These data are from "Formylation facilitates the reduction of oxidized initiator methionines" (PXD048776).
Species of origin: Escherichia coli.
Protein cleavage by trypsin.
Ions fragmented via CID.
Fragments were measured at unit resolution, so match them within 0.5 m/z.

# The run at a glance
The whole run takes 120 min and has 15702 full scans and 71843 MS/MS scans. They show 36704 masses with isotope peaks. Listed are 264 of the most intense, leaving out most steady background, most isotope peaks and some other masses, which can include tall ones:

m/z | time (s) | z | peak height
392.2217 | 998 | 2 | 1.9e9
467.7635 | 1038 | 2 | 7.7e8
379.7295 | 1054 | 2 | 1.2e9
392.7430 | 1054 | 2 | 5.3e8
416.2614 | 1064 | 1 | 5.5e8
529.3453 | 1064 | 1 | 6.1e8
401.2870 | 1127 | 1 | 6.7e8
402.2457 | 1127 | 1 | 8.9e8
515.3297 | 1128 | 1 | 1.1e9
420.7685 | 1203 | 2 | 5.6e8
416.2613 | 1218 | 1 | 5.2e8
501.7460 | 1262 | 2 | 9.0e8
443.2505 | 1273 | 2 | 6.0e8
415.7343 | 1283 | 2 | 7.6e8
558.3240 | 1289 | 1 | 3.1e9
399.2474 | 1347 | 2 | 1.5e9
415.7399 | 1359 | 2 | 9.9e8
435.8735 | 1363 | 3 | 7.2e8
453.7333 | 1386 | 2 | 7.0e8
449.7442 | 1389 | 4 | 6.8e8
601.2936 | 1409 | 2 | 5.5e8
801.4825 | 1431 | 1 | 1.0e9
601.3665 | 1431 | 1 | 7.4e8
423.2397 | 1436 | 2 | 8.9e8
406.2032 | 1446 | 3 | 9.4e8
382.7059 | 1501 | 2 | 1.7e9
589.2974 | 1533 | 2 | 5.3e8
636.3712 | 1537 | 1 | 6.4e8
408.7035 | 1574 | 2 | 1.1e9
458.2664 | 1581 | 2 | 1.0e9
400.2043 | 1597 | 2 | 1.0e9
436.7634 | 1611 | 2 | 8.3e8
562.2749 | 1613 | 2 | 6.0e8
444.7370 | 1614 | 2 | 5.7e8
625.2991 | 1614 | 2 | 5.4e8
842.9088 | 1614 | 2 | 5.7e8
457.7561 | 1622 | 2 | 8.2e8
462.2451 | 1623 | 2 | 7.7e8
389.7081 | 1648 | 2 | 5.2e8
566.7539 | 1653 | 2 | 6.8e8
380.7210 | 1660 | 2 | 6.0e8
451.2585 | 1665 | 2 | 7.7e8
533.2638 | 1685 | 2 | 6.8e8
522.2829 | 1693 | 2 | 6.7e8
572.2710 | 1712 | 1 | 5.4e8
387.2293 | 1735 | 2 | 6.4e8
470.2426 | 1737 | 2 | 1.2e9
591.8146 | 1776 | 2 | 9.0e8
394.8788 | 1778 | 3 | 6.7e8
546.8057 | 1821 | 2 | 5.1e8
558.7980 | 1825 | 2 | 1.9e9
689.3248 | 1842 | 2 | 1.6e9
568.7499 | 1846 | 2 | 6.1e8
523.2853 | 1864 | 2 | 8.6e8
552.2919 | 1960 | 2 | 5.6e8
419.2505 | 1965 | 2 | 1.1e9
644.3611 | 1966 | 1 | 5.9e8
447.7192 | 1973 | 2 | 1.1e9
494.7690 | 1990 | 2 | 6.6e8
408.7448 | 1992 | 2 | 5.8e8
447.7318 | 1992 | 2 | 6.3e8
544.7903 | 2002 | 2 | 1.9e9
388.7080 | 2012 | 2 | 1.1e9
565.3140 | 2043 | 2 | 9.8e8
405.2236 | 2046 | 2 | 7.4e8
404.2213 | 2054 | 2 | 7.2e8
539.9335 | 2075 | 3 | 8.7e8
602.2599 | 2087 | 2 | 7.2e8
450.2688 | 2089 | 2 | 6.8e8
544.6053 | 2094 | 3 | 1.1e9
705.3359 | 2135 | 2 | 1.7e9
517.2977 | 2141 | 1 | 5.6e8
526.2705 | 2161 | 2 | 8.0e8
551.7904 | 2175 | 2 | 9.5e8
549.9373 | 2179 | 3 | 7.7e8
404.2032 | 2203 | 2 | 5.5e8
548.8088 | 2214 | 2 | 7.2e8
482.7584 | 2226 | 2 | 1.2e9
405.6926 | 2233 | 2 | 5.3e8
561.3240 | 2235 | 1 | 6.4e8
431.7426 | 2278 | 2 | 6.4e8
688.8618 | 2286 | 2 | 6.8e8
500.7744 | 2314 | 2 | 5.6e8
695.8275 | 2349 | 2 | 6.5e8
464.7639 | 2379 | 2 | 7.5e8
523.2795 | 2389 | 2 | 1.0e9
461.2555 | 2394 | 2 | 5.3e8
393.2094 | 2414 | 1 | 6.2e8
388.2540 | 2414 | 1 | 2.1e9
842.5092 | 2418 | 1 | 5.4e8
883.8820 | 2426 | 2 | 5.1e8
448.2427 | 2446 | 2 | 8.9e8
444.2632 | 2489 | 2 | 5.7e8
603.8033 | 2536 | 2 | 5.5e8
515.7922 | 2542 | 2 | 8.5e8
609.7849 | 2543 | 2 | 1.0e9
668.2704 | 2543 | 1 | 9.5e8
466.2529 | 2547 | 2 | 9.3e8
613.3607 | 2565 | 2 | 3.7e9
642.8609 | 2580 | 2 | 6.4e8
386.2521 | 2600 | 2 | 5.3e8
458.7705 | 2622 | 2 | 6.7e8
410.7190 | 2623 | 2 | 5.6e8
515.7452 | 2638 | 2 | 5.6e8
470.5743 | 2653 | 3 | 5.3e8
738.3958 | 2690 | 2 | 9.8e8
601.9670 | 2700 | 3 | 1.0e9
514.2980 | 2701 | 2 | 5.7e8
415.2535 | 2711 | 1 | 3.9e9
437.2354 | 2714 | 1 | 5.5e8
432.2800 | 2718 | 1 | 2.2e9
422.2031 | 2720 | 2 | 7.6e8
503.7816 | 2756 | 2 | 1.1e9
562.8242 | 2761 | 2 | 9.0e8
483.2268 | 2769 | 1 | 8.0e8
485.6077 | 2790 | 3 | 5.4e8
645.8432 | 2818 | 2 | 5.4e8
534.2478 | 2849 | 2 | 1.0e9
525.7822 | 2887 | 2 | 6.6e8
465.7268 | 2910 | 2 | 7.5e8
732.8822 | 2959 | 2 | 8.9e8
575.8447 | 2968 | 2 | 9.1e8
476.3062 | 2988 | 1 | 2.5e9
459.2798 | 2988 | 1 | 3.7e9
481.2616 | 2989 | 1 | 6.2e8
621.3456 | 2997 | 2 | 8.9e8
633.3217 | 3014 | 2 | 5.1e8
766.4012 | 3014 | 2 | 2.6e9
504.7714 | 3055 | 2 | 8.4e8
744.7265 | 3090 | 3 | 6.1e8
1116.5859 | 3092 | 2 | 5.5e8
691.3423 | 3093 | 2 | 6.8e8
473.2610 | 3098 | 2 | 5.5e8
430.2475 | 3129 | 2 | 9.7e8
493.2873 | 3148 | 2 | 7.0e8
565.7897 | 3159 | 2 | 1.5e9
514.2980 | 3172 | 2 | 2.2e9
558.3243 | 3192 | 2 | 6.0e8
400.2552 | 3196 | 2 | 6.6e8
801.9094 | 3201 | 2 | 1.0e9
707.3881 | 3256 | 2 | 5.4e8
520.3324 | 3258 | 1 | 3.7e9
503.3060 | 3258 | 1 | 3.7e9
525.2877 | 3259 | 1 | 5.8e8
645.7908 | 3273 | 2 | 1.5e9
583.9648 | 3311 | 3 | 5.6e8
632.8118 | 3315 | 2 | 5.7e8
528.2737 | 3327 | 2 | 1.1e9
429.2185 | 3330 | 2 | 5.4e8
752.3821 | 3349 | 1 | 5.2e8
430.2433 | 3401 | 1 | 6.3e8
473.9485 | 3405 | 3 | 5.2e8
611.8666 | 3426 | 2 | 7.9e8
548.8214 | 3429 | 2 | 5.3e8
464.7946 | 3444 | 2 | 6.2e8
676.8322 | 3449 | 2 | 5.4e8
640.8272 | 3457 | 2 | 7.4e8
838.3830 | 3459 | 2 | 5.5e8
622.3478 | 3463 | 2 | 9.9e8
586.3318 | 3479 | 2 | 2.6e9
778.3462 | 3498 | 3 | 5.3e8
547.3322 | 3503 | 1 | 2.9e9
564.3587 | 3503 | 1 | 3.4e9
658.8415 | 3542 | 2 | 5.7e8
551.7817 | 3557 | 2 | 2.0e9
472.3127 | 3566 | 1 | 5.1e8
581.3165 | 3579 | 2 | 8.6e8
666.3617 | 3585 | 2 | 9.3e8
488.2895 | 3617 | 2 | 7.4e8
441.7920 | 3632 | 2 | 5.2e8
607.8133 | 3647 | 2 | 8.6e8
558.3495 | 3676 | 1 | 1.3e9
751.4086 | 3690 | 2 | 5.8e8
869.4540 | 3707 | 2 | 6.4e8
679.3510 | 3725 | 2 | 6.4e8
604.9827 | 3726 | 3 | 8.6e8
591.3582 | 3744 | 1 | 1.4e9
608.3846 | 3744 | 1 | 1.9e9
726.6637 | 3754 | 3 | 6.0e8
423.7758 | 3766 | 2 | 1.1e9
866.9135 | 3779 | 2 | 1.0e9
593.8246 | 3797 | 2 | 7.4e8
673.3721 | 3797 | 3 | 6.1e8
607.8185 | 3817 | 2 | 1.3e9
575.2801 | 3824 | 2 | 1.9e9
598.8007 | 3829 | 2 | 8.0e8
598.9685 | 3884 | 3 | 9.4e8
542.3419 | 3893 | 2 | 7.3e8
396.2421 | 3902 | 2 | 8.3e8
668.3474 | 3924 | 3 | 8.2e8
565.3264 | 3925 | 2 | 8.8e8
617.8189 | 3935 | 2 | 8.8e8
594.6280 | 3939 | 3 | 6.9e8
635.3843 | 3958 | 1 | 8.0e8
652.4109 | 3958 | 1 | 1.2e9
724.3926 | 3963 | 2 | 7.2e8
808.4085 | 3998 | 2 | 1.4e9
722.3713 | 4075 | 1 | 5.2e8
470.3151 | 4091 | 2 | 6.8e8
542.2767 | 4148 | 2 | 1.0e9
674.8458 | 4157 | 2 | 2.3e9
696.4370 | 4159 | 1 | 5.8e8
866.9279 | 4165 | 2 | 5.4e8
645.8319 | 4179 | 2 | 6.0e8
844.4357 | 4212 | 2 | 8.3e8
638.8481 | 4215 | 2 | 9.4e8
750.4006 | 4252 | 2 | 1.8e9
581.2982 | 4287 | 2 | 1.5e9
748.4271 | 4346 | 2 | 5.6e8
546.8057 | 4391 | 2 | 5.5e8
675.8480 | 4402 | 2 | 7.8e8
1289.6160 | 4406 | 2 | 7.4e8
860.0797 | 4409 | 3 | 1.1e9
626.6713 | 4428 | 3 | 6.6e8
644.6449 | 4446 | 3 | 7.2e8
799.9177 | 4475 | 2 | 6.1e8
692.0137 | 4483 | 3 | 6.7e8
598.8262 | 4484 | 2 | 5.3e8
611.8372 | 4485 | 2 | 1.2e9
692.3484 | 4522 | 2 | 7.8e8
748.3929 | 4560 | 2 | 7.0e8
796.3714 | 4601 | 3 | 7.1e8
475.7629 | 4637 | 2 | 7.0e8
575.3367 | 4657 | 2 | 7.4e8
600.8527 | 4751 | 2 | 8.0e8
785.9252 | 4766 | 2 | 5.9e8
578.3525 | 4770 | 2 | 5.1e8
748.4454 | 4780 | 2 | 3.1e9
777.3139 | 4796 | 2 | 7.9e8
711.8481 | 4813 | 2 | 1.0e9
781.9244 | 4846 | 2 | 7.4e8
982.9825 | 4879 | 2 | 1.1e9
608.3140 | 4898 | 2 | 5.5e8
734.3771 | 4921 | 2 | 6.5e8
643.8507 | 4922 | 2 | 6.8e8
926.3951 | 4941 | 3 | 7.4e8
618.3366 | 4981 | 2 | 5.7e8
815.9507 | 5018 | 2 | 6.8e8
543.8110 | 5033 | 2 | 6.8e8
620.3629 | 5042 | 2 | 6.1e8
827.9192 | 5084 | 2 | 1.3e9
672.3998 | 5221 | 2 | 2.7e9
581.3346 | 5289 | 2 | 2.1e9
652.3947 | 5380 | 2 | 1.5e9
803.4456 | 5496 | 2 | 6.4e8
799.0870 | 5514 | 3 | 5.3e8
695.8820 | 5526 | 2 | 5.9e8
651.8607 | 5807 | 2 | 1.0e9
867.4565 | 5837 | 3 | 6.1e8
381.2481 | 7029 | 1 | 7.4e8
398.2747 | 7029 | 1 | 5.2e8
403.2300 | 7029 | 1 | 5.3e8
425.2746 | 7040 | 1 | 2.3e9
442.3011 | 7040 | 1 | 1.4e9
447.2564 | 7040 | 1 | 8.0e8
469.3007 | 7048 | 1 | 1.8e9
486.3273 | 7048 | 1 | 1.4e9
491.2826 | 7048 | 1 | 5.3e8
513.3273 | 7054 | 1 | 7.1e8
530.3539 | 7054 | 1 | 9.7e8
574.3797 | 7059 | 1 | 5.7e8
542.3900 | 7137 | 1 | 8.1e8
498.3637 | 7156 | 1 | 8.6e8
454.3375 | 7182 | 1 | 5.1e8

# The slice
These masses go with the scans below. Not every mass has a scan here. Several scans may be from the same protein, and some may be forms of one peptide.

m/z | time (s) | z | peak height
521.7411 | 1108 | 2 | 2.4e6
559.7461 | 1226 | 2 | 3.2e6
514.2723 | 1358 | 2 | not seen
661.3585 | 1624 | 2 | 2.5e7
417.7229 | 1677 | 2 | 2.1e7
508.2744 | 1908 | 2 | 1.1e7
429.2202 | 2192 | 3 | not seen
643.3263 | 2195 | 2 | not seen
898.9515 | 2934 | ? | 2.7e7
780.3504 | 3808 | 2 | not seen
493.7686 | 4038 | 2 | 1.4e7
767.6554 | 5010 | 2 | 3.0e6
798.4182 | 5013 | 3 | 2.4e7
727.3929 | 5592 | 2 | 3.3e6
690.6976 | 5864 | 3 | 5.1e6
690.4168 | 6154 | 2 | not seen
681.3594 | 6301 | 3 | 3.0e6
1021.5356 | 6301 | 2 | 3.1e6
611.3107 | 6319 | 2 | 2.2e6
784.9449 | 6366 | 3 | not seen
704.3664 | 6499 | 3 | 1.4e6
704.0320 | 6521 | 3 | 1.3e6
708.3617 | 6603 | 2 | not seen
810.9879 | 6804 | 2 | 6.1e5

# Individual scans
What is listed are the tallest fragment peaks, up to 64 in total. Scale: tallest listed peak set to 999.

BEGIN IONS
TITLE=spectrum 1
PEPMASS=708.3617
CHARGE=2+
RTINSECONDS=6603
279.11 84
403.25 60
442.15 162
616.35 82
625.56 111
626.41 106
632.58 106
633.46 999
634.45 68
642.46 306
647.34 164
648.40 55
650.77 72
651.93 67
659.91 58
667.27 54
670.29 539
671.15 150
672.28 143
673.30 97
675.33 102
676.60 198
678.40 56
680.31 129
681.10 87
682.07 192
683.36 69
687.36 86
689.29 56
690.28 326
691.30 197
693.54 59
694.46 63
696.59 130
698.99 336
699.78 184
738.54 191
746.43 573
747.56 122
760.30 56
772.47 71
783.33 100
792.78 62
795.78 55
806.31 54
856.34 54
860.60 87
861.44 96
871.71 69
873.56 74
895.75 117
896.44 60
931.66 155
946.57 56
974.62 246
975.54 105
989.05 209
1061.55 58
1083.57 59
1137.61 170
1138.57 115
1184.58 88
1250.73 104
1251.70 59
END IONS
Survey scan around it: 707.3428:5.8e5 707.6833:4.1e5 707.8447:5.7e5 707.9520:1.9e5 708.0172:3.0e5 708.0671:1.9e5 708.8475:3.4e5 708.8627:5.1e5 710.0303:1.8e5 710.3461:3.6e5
Suggested sequence: LQLDYIDLYLM[Oxidation] [confident]
From: Methylglyoxal reductase DkgA (dkgA, Q46857)
What each peak is: 279.11 y2, 442.15 y3, 670.29 y5, 783.33 y6, 1061.55 y8, 633.46 b5, 746.43 b6, 861.44 b7, 974.62 b8, 1137.61 b9, 1250.73 b10, 616.35 b5-NH3, 698.99 precursor-H2O++, 634.45 b5 isotope, 671.15 y5 isotope, 747.56 b6 isotope, 975.54 b8 isotope, 1138.57 b9 isotope, 1251.70 b10 isotope

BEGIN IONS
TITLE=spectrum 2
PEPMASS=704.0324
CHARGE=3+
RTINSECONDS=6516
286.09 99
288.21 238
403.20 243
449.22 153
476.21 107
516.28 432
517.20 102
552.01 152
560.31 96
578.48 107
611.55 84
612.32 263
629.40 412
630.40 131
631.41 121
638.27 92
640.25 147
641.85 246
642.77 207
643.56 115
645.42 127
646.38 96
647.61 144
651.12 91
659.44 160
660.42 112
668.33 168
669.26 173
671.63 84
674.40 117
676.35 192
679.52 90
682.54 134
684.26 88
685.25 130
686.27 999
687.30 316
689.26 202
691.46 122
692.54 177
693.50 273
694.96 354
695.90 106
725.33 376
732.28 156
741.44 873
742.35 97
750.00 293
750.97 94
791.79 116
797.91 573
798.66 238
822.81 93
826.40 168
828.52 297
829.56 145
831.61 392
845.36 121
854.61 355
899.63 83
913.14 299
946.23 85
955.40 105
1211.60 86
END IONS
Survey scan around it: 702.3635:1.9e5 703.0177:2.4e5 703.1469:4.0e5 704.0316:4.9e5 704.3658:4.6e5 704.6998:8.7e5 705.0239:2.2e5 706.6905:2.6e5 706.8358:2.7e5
Suggested sequence: DGLYYLTEQQAQAILDLR [confident]
From: DNA gyrase subunit A (gyrA, P0AES4)
What each peak is: 288.21 y2, 403.20 y3, 516.28 y4, 629.40 y5, 828.52 y7, 899.63 y8, 578.48 y10++, 693.50 y12++, 750.00 y13++, 831.61 y14++, 913.14 y15++, 286.09 b3, 449.22 b4, 612.32 b5, 725.33 b6, 826.40 b7, 955.40 b8, 1211.60 b10, 641.85 b11++, 741.44 b13++, 797.91 b14++, 854.61 b15++, 517.20 y4 isotope, 630.40 y5 isotope, 829.56 y7 isotope

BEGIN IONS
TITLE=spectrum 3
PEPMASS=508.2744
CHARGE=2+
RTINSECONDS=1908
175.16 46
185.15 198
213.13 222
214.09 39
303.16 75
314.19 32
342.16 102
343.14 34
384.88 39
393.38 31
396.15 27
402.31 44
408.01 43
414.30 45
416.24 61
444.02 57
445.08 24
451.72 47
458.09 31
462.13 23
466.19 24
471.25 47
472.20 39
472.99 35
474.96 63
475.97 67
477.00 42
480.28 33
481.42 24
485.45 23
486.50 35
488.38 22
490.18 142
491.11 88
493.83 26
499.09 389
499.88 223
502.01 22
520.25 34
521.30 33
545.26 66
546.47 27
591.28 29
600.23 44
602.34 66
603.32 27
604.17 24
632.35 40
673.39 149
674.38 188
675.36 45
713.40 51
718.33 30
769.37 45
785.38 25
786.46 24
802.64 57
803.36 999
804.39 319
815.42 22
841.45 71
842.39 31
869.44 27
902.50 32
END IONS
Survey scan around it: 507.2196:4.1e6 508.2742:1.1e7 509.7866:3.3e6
Suggested sequence: IVEEELQR [confident]
From: Glutamate synthase [NADPH] large chain (gltB, P09831)
What each peak is: 175.16 y1, 303.16 y2, 416.24 y3, 545.26 y4, 674.38 y5, 803.36 y6, 902.50 y7, 213.13 b2, 342.16 b3, 471.25 b4, 600.23 b5, 713.40 b6, 841.45 b7, 785.38 y6-H2O, 185.15 a2, 314.19 a3, 499.09 precursor-H2O++, 675.36 y5 isotope, 804.39 y6 isotope, 842.39 b7 isotope

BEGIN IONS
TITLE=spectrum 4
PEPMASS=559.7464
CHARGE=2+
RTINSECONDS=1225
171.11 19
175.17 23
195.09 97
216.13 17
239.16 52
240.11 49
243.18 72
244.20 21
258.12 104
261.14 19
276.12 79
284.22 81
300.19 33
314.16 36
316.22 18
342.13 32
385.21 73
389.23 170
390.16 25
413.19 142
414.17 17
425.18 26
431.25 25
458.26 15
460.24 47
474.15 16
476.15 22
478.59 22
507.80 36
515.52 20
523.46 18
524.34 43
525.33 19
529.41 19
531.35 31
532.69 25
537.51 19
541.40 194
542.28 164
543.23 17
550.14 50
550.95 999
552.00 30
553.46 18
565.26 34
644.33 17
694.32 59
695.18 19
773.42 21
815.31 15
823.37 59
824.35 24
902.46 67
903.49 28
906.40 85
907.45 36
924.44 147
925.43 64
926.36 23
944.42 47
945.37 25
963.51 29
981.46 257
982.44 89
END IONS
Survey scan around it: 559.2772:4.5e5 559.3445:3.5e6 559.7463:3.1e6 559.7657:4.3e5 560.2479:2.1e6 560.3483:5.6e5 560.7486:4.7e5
Suggested sequence: HGTEENFER [confident]
From: Uncharacterized protein YecA (yecA, P0AD05)
What each peak is: 175.17 y1, 565.26 y4, 694.32 y5, 823.37 y6, 924.44 y7, 981.46 y8, 195.09 b2, 425.18 b4, 815.31 b7, 944.42 b8, 906.40 y7-H2O, 963.51 y8-H2O, 550.95 precursor-H2O++, 695.18 y5 isotope, 824.35 y6 isotope, 925.43 y7 isotope, 945.37 b8 isotope, 982.44 y8 isotope

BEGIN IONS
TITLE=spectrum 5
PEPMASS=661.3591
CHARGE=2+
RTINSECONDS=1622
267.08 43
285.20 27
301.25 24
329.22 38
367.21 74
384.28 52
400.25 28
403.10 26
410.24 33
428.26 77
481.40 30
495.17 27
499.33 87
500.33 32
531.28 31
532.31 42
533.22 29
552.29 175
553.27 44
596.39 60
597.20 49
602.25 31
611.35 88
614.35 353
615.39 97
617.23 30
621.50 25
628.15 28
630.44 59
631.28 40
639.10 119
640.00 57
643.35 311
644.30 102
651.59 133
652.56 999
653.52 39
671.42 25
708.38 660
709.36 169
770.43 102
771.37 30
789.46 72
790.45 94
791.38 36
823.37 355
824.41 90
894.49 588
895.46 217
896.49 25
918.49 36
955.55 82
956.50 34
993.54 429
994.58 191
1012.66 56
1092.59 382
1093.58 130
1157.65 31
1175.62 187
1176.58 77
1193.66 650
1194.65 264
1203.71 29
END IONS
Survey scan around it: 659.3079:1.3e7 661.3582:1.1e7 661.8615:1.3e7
Suggested sequence: KTVVADGVGQGYK [confident]
From: UPF0325 protein YaeH (yaeH, P62769)
What each peak is: 367.21 y3, 495.17 y4, 552.29 y5, 708.38 y7, 823.37 y8, 894.49 y9, 993.54 y10, 1092.59 y11, 1193.66 y12, 329.22 b3, 428.26 b4, 499.33 b5, 614.35 b6, 671.42 b7, 770.43 b8, 955.55 b10, 1012.66 b11, 1175.62 b12, 410.24 b4-H2O, 481.40 b5-H2O, 596.39 b6-H2O, 1157.65 b12-H2O, 301.25 a3, 400.25 a4, 652.56 precursor-H2O++, 500.33 b5 isotope, 553.27 y5 isotope, 615.39 b6 isotope, 709.36 y7 isotope, 771.37 b8 isotope, 824.41 y8 isotope, 895.46 y9 isotope, 956.50 b10 isotope, 1093.58 y11 isotope, 1194.65 y12 isotope

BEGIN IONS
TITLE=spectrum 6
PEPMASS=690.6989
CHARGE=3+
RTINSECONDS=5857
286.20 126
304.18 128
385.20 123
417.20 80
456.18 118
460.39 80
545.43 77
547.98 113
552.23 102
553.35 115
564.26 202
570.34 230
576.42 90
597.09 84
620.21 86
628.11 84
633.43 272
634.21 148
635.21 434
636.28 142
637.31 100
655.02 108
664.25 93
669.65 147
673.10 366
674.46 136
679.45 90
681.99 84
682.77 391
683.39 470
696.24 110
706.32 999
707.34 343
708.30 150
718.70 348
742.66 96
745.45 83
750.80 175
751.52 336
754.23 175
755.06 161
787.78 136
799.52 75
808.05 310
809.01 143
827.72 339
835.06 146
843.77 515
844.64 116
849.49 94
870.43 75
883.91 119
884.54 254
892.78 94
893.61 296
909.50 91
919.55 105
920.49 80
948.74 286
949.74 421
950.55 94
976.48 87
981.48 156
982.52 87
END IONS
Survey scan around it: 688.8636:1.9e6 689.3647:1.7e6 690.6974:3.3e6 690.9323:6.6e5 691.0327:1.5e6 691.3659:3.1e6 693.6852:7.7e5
Suggested sequence: TALVANPWQLGNVAAM[Oxidation]LER [confident]
From: DNA gyrase subunit A (gyrA, P0AES4)
What each peak is: 304.18 y2, 417.20 y3, 564.26 y4, 635.21 y5, 706.32 y6, 919.55 y8, 460.39 y8++, 976.48 y9, 545.43 y10++, 750.80 y13++, 808.05 y14++, 843.77 y15++, 949.74 y17++, 385.20 b4, 456.18 b5, 570.34 b6, 981.48 b9, 547.98 b10++, 576.42 b11++, 633.43 b12++, 682.77 b13++, 718.70 b14++, 827.72 b16++, 948.74 b18++, 883.91 b17++ or y16-H2O++, 636.28 y5 isotope, 707.34 y6 isotope, 982.52 b9 isotope

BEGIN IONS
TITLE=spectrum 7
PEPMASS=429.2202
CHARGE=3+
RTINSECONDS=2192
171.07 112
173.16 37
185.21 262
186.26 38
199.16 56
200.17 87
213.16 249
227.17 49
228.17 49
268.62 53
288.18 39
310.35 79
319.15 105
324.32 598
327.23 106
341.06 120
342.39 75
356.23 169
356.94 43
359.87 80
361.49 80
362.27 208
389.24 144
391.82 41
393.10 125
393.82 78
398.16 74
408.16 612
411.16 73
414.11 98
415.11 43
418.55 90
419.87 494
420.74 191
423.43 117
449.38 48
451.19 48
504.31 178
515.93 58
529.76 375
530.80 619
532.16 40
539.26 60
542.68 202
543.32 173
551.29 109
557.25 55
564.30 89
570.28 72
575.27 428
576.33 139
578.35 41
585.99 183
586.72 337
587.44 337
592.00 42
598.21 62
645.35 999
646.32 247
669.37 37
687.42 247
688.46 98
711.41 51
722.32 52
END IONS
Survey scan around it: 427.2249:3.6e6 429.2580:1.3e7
Suggested sequence: IAHELM[Oxidation]ADLEK [confident]
From: DNA gyrase subunit A (gyrA, P0AES4)
What each peak is: 389.24 y3, 504.31 y4, 575.27 y5, 288.18 y5++, 722.32 y6, 418.55 y7++, 551.29 y9++, 586.72 y10++, 185.21 b2, 451.19 b4, 564.30 b5, 711.41 b6, 356.23 b6++, 449.38 b8++, 570.28 b10++, 423.43 precursor-H2O+++, 576.33 y5 isotope

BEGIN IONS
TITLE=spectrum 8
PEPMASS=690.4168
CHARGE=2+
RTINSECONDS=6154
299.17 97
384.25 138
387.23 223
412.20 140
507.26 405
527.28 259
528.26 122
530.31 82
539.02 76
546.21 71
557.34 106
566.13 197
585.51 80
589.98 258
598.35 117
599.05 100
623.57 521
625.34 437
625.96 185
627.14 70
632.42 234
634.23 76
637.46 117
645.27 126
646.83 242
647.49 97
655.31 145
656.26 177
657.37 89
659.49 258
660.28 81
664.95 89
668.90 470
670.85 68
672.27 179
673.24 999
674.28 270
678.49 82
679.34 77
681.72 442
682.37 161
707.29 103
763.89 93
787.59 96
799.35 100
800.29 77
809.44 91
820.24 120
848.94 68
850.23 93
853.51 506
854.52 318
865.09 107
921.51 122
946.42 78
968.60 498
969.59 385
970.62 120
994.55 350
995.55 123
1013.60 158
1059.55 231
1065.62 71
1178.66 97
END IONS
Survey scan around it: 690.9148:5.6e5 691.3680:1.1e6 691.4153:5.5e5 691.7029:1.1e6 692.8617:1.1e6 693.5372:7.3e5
Suggested sequence: LANIDPIIELIR [confident]
From: DNA gyrase subunit A (gyrA, P0AES4)
What each peak is: 530.31 y4, 853.51 y7, 968.60 y8, 598.35 y10++, 634.23 y11++, 299.17 b3, 412.20 b4, 527.28 b5, 1178.66 y10-NH3, 384.25 a4 or y3-NH3, 681.72 precursor-H2O++, 528.26 b5 isotope, 854.52 y7 isotope, 969.59 y8 isotope

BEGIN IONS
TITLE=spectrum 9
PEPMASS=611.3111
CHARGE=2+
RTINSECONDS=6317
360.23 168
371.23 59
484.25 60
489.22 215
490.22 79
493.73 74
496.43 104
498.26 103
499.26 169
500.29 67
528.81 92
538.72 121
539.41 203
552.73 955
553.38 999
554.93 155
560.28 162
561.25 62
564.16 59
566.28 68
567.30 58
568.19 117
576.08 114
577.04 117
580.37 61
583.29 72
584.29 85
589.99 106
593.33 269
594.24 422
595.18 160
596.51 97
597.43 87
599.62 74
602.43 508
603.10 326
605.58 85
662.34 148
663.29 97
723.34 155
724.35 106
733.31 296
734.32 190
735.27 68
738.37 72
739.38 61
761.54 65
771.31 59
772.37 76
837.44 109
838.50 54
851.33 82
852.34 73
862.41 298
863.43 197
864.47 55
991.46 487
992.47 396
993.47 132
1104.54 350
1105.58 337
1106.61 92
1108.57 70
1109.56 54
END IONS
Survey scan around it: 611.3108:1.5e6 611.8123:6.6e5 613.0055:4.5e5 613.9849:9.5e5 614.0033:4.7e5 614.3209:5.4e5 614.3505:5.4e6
Suggested sequence: ALWQYAEEIV [confident]
From: Exodeoxyribonuclease I (sbcB, P04995)
What each peak is: 360.23 y3, 489.22 y4, 560.28 y5, 723.34 y6, 851.33 y7, 371.23 b3, 499.26 b4, 662.34 b5, 733.31 b6, 862.41 b7, 991.46 b8, 1104.54 b9, 602.43 precursor-H2O++, 490.22 y4 isotope, 500.29 b4 isotope, 561.25 y5 isotope, 863.43 b7 isotope

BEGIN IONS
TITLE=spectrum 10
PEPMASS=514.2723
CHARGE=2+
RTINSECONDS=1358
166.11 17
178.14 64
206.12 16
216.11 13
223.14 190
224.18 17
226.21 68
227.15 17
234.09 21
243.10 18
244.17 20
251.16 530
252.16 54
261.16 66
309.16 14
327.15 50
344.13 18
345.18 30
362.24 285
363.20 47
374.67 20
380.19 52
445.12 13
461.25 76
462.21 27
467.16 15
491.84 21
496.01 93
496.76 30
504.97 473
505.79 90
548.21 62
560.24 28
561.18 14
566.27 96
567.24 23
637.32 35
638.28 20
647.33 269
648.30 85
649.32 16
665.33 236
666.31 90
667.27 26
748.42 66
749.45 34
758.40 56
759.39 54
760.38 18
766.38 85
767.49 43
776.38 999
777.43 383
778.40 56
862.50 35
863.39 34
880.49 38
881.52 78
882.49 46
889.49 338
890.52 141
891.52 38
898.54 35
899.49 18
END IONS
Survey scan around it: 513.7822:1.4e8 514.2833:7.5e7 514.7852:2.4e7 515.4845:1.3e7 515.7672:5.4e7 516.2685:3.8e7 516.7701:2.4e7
Suggested sequence: HLESVVTNK via the M+1 peak [possible]; or HLESVVTN[Deamidated]K [unlikely]
From: UPF0325 protein YaeH (yaeH, P62769), if the peptide is right
What each peak is (first sequence): 261.16 y2, 461.25 y4, 560.24 y5, 647.33 y6, 776.38 y7, 889.49 y8, 251.16 b2, 380.19 b3, 467.16 b4, 566.27 b5, 665.33 b6, 766.38 b7, 880.49 b8, 244.17 y2-NH3, 345.18 y3-NH3, 758.40 y7-H2O, 548.21 b5-H2O, 748.42 b7-H2O, 862.50 b8-H2O, 223.14 a2, 637.32 a6, 362.24 y3 or b3-H2O, 504.97 precursor-H2O++, 462.21 y4 isotope, 567.24 b5 isotope, 648.30 y6 isotope, 666.31 b6 isotope, 749.45 b7-H2O isotope, 767.49 b7 isotope, 777.43 y7 isotope, 890.52 y8 isotope

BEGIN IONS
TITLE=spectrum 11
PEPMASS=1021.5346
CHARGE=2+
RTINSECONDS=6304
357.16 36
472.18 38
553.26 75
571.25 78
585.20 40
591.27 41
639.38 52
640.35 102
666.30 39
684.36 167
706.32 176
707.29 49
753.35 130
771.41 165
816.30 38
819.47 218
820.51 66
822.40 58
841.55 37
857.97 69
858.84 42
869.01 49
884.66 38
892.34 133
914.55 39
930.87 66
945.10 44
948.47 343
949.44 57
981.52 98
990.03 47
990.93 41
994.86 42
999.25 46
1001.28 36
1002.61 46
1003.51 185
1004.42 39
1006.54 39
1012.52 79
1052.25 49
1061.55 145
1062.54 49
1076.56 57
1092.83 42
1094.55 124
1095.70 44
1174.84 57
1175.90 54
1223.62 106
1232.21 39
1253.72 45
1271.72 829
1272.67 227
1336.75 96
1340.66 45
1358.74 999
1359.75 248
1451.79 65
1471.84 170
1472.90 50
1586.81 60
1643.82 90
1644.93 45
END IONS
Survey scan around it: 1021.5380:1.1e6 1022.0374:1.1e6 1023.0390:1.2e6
Suggested sequence: VDLAGDISPLLELDSDTLR [confident]
From: Exodeoxyribonuclease I (sbcB, P04995)
What each peak is: 591.27 y5, 706.32 y6, 819.47 y7, 948.47 y8, 1061.55 y9, 1271.72 y11, 1358.74 y12, 1471.84 y13, 1586.81 y14, 1643.82 y15, 822.40 y15++, 857.97 y16++, 914.55 y17++, 571.25 b6, 684.36 b7, 771.41 b8, 981.52 b10, 1094.55 b11, 1223.62 b12, 1336.75 b13, 1451.79 b14, 1253.72 y11-H2O, 1340.66 y12-H2O, 553.26 b6-H2O, 666.30 b7-H2O, 753.35 b8-H2O, 1076.56 b11-H2O, 1012.52 precursor-H2O++, 707.29 y6 isotope, 820.51 y7 isotope, 949.44 y8 isotope, 1062.54 y9 isotope, 1095.70 b11 isotope, 1272.67 y11 isotope, 1359.75 y12 isotope, 1472.90 y13 isotope, 1644.93 y15 isotope

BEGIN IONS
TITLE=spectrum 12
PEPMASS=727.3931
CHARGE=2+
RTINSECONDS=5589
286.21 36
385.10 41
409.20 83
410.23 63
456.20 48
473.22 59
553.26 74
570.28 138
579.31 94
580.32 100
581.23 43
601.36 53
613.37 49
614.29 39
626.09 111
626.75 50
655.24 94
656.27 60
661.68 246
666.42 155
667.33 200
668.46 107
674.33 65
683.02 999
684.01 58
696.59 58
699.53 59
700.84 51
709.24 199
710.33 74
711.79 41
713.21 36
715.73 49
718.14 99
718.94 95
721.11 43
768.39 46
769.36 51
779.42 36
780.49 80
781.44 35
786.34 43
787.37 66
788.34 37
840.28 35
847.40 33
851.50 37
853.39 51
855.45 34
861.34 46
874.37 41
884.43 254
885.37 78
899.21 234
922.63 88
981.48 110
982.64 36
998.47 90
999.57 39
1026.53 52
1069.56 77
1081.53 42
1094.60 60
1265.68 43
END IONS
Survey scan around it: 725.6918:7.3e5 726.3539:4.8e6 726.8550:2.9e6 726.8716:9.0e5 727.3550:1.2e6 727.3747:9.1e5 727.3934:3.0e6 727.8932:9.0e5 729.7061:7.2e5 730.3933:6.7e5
Suggested sequence: TALVANPWQLGNVA [confident]
From: DNA gyrase subunit A (gyrA, P0AES4)
What each peak is: 473.22 y5, 601.36 y6, 787.37 y7, 884.43 y8, 998.47 y9, 1069.56 y10, 286.21 b3, 570.28 b6, 667.33 b7, 853.39 b8, 981.48 b9, 1094.60 b10, 1265.68 b12, 769.36 y7-H2O, 553.26 b6-NH3, 718.14 precursor-H2O++, 668.46 b7 isotope, 788.34 y7 isotope, 885.37 y8 isotope, 982.64 b9 isotope, 999.57 y9 isotope

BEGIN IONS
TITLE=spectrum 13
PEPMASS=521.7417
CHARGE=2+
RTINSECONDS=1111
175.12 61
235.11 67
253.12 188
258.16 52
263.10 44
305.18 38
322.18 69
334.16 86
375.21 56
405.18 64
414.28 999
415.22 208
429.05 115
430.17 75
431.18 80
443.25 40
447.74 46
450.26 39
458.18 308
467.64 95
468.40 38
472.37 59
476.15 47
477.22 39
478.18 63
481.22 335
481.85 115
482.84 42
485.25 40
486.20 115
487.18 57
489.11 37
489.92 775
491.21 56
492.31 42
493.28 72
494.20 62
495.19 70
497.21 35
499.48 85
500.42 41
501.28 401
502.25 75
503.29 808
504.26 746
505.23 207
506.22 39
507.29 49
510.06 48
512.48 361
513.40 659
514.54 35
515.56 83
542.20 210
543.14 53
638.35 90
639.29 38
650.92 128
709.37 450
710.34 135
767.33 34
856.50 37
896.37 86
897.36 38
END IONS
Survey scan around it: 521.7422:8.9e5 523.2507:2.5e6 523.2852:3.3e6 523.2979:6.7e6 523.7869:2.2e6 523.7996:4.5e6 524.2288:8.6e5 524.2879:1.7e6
Suggested sequence: WM[Oxidation]AHPQEK [confident]
From: Uncharacterized protein YecA (yecA, P0AD05)
What each peak is: 501.28 y4, 638.35 y5, 709.37 y6, 856.50 y7, 429.05 y7++, 334.16 b2, 405.18 b3, 542.20 b4, 639.29 b5, 767.33 b6, 896.37 b7, 258.16 y2-H2O, 512.48 precursor-H2O++, 502.25 y4 isotope, 543.14 b4 isotope, 710.34 y6 isotope, 897.36 b7 isotope

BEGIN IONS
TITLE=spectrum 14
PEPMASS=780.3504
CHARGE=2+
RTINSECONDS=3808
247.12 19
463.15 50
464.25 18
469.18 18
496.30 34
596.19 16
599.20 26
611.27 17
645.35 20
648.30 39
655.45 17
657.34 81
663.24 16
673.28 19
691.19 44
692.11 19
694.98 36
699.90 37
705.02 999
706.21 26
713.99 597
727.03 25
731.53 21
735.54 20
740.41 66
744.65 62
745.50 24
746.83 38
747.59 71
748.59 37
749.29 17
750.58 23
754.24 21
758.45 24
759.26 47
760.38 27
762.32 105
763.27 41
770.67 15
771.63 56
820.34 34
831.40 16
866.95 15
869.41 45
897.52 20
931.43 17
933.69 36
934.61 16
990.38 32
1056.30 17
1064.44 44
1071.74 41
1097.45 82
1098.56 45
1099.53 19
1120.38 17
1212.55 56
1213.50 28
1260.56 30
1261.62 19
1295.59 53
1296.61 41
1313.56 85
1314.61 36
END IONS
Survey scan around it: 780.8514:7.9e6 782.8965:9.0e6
Suggested sequence: VAEPVDEEDLDTID [confident]
From: DNA gyrase subunit A (gyrA, P0AES4)
What each peak is: 247.12 y2, 463.15 y4, 691.19 y6, 820.34 y7, 1064.44 y9, 1260.56 y11, 496.30 b5, 611.27 b6, 740.41 b7, 869.41 b8, 1097.45 b10, 1212.55 b11, 1313.56 b12, 931.43 y8-H2O, 1295.59 b12-H2O, 464.25 y4 isotope, 692.11 y6 isotope, 1098.56 b10 isotope, 1213.50 b11 isotope, 1261.62 y11 isotope, 1296.61 b12-H2O isotope, 1314.61 b12 isotope

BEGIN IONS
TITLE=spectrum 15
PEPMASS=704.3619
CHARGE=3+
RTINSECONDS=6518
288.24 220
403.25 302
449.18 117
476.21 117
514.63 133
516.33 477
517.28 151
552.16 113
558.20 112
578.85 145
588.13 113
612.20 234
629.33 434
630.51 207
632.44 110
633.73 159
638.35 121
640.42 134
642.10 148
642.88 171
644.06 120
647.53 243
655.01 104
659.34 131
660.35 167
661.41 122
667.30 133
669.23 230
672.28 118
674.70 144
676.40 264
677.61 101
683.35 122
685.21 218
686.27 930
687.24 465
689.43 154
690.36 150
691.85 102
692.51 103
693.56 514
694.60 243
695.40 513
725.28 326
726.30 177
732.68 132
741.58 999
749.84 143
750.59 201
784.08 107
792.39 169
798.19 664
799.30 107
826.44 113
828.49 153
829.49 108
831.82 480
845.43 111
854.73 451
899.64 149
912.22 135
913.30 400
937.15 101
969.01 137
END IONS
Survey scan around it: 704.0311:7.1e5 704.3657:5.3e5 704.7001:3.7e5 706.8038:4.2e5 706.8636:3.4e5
Against scan 2, this peptide measures about 0.99 Da heavier. The peaks in common include that scan's y4, y5, y7, y8, y10++, y12++, y14++ and y15++.
Suggested sequence: DGLYYLTEQQ[Deamidated]AQAILDLR [possible]; or DGLYYLTEQ[Deamidated]QAQAILDLR [possible]
From: DNA gyrase subunit A (gyrA, P0AES4)
What each peak is (first sequence): 288.24 y2, 403.25 y3, 516.33 y4, 629.33 y5, 828.49 y7, 899.64 y8, 578.85 y10++, 693.56 y12++, 750.59 y13++, 831.82 y14++, 913.30 y15++, 449.18 b4, 612.20 b5, 725.28 b6, 826.44 b7, 798.19 b14++, 854.73 b15++, 969.01 b17++, 683.35 y6-NH3, 741.58 b13++ or y13-H2O++, 517.28 y4 isotope, 630.51 y5 isotope, 726.30 b6 isotope

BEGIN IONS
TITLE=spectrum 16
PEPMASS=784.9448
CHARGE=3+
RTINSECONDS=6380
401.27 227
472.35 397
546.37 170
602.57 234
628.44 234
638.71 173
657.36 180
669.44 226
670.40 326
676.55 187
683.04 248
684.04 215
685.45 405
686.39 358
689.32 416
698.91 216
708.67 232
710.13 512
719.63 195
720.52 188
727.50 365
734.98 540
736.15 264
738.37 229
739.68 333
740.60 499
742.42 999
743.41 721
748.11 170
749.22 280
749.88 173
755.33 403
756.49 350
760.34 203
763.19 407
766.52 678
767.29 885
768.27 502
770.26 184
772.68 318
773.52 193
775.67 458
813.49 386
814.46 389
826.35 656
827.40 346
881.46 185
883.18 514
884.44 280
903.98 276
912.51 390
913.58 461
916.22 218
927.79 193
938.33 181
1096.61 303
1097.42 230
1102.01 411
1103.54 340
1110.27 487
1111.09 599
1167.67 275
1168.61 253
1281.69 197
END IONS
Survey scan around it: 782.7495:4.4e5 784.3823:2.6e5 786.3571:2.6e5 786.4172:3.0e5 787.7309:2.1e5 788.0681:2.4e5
Suggested sequence: not identified

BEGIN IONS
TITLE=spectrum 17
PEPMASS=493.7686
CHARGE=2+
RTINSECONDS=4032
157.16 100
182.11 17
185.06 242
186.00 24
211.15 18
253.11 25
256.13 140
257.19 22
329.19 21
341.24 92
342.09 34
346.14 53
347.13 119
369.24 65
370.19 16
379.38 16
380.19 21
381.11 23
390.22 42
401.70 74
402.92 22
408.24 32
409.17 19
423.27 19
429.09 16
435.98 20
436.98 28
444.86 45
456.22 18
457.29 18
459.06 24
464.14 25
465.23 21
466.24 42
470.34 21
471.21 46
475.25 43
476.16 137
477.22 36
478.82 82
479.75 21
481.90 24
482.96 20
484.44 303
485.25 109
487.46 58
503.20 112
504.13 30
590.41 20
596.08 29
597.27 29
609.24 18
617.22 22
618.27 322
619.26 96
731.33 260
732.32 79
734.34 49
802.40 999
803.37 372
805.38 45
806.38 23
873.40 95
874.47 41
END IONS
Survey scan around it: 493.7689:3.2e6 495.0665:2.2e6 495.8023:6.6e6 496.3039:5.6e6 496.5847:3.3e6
Suggested sequence: LAALDLHAY [confident]
From: Uncharacterized protein YecA (yecA, P0AD05)
What each peak is: 182.11 y1, 253.11 y2, 390.22 y3, 503.20 y4, 618.27 y5, 731.33 y6, 802.40 y7, 401.70 y7++, 873.40 y8, 185.06 b2, 256.13 b3, 369.24 b4, 597.27 b6, 734.34 b7, 805.38 b8, 466.24 b5-H2O, 157.16 a2, 341.24 a4, 484.44 precursor-H2O++, 370.19 b4 isotope, 504.13 y4 isotope, 619.26 y5 isotope, 732.32 y6 isotope, 803.37 y7 isotope, 806.38 b8 isotope, 874.47 y8 isotope

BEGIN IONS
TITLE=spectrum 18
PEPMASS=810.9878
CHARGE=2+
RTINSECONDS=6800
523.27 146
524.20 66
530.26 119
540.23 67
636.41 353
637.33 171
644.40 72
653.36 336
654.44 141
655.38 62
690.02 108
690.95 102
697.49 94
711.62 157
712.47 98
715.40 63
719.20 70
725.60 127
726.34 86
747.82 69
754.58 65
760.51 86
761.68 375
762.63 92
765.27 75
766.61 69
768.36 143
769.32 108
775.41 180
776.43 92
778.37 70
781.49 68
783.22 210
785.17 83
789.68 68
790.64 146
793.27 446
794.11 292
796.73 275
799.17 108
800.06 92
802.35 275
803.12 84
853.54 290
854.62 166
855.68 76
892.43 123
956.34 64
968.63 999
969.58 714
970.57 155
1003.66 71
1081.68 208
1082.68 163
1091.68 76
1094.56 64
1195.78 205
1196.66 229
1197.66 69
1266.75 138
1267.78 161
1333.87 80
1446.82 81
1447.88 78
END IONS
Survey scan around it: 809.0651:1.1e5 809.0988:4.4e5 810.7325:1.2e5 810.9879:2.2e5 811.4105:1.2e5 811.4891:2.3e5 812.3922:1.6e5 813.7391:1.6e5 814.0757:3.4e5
Relative to scan 8, the neutral mass is about 241.14 Da heavier. The peaks in common include scan 8's y4, y7 and y8. Shifted by that mass: scan 8's b3 to 540.23 (b6 here), b4 to 653.36 (b7 here), b5 to 768.36 (b8 here).
Suggested sequence: AVALANIDPIIELIR [confident]
From: DNA gyrase subunit A (gyrA, P0AES4)
What each peak is: 530.26 y4, 853.54 y7, 968.63 y8, 1081.68 y9, 1195.78 y10, 1266.75 y11, 775.41 y14++, 540.23 b6, 653.36 b7, 768.36 b8, 1091.68 b11, 1333.87 b13, 1446.82 b14, 766.61 y14-H2O++, 523.27 b6-NH3, 636.41 b7-NH3, 524.20 b6-NH3 isotope, 637.33 b7-NH3 isotope, 654.44 b7 isotope, 854.62 y7 isotope, 969.58 y8 isotope, 1082.68 y9 isotope, 1447.88 b14 isotope

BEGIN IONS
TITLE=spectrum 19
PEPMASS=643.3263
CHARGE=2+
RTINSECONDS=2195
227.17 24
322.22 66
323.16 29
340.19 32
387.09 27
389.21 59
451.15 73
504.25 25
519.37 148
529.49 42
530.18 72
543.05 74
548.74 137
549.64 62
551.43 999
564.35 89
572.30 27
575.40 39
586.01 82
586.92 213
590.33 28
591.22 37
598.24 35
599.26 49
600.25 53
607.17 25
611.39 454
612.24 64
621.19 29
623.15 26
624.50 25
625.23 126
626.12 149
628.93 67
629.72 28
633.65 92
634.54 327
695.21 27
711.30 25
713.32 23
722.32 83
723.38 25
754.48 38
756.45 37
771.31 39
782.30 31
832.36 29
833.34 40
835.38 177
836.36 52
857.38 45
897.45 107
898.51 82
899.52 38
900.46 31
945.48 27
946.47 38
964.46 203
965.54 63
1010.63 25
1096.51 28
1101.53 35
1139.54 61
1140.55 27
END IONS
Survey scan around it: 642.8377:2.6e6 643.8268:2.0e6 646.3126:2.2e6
Same neutral mass as scan 7, in a different charge state and at about the same time. Recurring here: that scan's b5, b6, y3, y4, y5, y6, y9++ and y10++.
Suggested sequence: IAHELM[Oxidation]ADLEK [confident]
From: DNA gyrase subunit A (gyrA, P0AES4)
What each peak is: 389.21 y3, 504.25 y4, 575.40 y5, 722.32 y6, 835.38 y7, 964.46 y8, 1101.53 y9, 551.43 y9++, 586.92 y10++, 322.22 b3, 451.15 b4, 564.35 b5, 711.30 b6, 782.30 b7, 897.45 b8, 1010.63 b9, 1139.54 b10, 946.47 y8-H2O, 634.54 precursor-H2O++, 723.38 y6 isotope, 836.36 y7 isotope, 965.54 y8 isotope, 1140.55 b10 isotope

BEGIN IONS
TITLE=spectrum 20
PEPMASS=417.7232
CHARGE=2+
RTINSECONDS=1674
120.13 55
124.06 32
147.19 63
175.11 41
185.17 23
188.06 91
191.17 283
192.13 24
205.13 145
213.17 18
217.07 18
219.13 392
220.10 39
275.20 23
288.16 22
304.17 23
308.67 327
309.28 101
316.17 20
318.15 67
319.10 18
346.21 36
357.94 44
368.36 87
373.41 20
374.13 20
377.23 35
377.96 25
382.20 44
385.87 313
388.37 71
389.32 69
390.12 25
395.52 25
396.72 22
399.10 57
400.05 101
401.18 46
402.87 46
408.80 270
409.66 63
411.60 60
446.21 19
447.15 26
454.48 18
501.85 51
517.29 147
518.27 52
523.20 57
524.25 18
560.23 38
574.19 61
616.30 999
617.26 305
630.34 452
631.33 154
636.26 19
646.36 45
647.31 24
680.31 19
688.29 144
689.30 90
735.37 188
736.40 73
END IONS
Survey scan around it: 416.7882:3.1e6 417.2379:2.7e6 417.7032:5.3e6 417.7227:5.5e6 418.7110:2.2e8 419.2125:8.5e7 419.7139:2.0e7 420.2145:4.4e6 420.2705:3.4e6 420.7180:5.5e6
Suggested sequence: GM[Oxidation]IELQK [confident]
From: Methylglyoxal reductase DkgA (dkgA, Q46857)
What each peak is: 147.19 y1, 275.20 y2, 388.37 y3, 517.29 y4, 630.34 y5, 205.13 b2, 318.15 b3, 447.15 b4, 560.23 b5, 688.29 b6, 188.06 b2-NH3, 408.80 precursor-H2O++, 518.27 y4 isotope, 631.33 y5 isotope

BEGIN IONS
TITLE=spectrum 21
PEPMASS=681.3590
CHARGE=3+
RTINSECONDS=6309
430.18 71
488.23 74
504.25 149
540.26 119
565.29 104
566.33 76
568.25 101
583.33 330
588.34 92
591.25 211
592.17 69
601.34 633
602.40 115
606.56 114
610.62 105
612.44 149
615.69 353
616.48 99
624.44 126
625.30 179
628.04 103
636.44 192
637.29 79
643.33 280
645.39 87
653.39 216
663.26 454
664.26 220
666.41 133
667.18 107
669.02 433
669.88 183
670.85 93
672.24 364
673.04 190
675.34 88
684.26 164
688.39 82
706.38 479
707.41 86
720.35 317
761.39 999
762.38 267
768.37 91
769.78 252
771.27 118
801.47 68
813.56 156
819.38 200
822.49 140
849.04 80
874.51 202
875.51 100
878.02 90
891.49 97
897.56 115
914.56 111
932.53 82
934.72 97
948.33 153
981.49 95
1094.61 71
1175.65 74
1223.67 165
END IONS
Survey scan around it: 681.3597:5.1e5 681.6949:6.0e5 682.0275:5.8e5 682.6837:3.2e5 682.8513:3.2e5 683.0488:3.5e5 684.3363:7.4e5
Same neutral mass as scan 11, in a different charge state and at about the same time. Recurring here: scan 11's b11, b12, y5, y6, y7, y8, y15++ and y17++.
Suggested sequence: VDLAGDISPLLELDSDTLR [confident]
From: Exodeoxyribonuclease I (sbcB, P04995)
What each peak is: 504.25 y4, 591.25 y5, 706.38 y6, 819.38 y7, 948.33 y8, 636.44 y11++, 822.49 y15++, 914.56 y17++, 684.26 b7, 771.27 b8, 981.49 b10, 1094.61 b11, 1223.67 b12, 612.44 b12++, 669.02 b13++, 769.78 b15++, 878.02 b17++, 934.72 b18++, 801.47 y7-H2O, 849.04 y16-H2O++, 675.34 precursor-H2O+++, 592.17 y5 isotope, 707.41 y6 isotope

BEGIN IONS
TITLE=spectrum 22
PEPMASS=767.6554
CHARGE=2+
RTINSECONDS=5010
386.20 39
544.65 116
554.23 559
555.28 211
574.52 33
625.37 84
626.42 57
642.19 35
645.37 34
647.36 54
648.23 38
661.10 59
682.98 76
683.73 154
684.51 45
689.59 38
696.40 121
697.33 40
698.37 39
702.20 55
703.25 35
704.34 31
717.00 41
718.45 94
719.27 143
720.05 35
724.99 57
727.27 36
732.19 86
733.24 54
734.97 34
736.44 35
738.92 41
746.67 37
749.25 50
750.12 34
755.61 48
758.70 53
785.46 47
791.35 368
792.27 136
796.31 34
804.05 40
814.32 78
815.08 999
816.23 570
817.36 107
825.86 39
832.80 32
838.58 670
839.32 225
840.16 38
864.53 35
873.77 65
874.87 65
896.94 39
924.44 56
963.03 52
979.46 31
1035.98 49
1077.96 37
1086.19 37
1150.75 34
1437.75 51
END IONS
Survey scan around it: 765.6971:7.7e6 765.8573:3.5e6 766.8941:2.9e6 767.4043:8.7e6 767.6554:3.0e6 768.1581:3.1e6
Suggested sequence: not identified

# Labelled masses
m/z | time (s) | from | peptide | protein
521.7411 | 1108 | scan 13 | WM[Oxidation]AHPQEK | yecA
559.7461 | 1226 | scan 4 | HGTEENFER | yecA
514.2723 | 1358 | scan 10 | HLESVVTNK via the M+1 peak (uncertain) | yaeH, if the peptide is right
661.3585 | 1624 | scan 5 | KTVVADGVGQGYK | yaeH
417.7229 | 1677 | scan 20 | GM[Oxidation]IELQK | dkgA
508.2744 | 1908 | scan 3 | IVEEELQR | gltB
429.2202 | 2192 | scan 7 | IAHELM[Oxidation]ADLEK | gyrA
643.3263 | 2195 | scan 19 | IAHELM[Oxidation]ADLEK | gyrA
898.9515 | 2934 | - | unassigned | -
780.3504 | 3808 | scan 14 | VAEPVDEEDLDTID | gyrA
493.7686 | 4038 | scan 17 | LAALDLHAY | yecA
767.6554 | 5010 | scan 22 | unassigned | -
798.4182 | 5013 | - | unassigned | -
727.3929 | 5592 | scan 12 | TALVANPWQLGNVA | gyrA
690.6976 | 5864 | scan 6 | TALVANPWQLGNVAAM[Oxidation]LER | gyrA
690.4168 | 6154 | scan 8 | LANIDPIIELIR | gyrA
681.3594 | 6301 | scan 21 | VDLAGDISPLLELDSDTLR | sbcB
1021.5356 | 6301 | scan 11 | VDLAGDISPLLELDSDTLR | sbcB
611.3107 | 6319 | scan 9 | ALWQYAEEIV | sbcB
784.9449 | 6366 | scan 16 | unassigned | -
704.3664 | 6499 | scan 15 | DGLYYLTEQQ[Deamidated]AQAILDLR (site uncertain) | gyrA
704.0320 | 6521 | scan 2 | DGLYYLTEQQAQAILDLR | gyrA
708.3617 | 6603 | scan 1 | LQLDYIDLYLM[Oxidation] | dkgA
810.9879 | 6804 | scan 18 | AVALANIDPIIELIR | gyrA

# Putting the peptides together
- Scans 1 and 20: 2 peptides of Methylglyoxal reductase DkgA (dkgA, Q46857). These scans cover residues 96-106 and 122-128 of its 275 residues.
- Scans 2, 6, 7, 8, 12, 14, 15, 18 and 19: 7 peptides of DNA gyrase subunit A (gyrA, P0AES4). These scans cover residues 130-140, 384-398, 408-426, 445-462 and 839-852 of its 875 residues.
- Scans 4, 13 and 17: 3 peptides of Uncharacterized protein YecA (yecA, P0AD05). These scans cover residues 147-155 and 173-189 of its 221 residues.
- Scans 9, 11 and 21: 2 peptides of Exodeoxyribonuclease I (sbcB, P04995). These scans cover residues 262-280 and 466-475 of its 475 residues.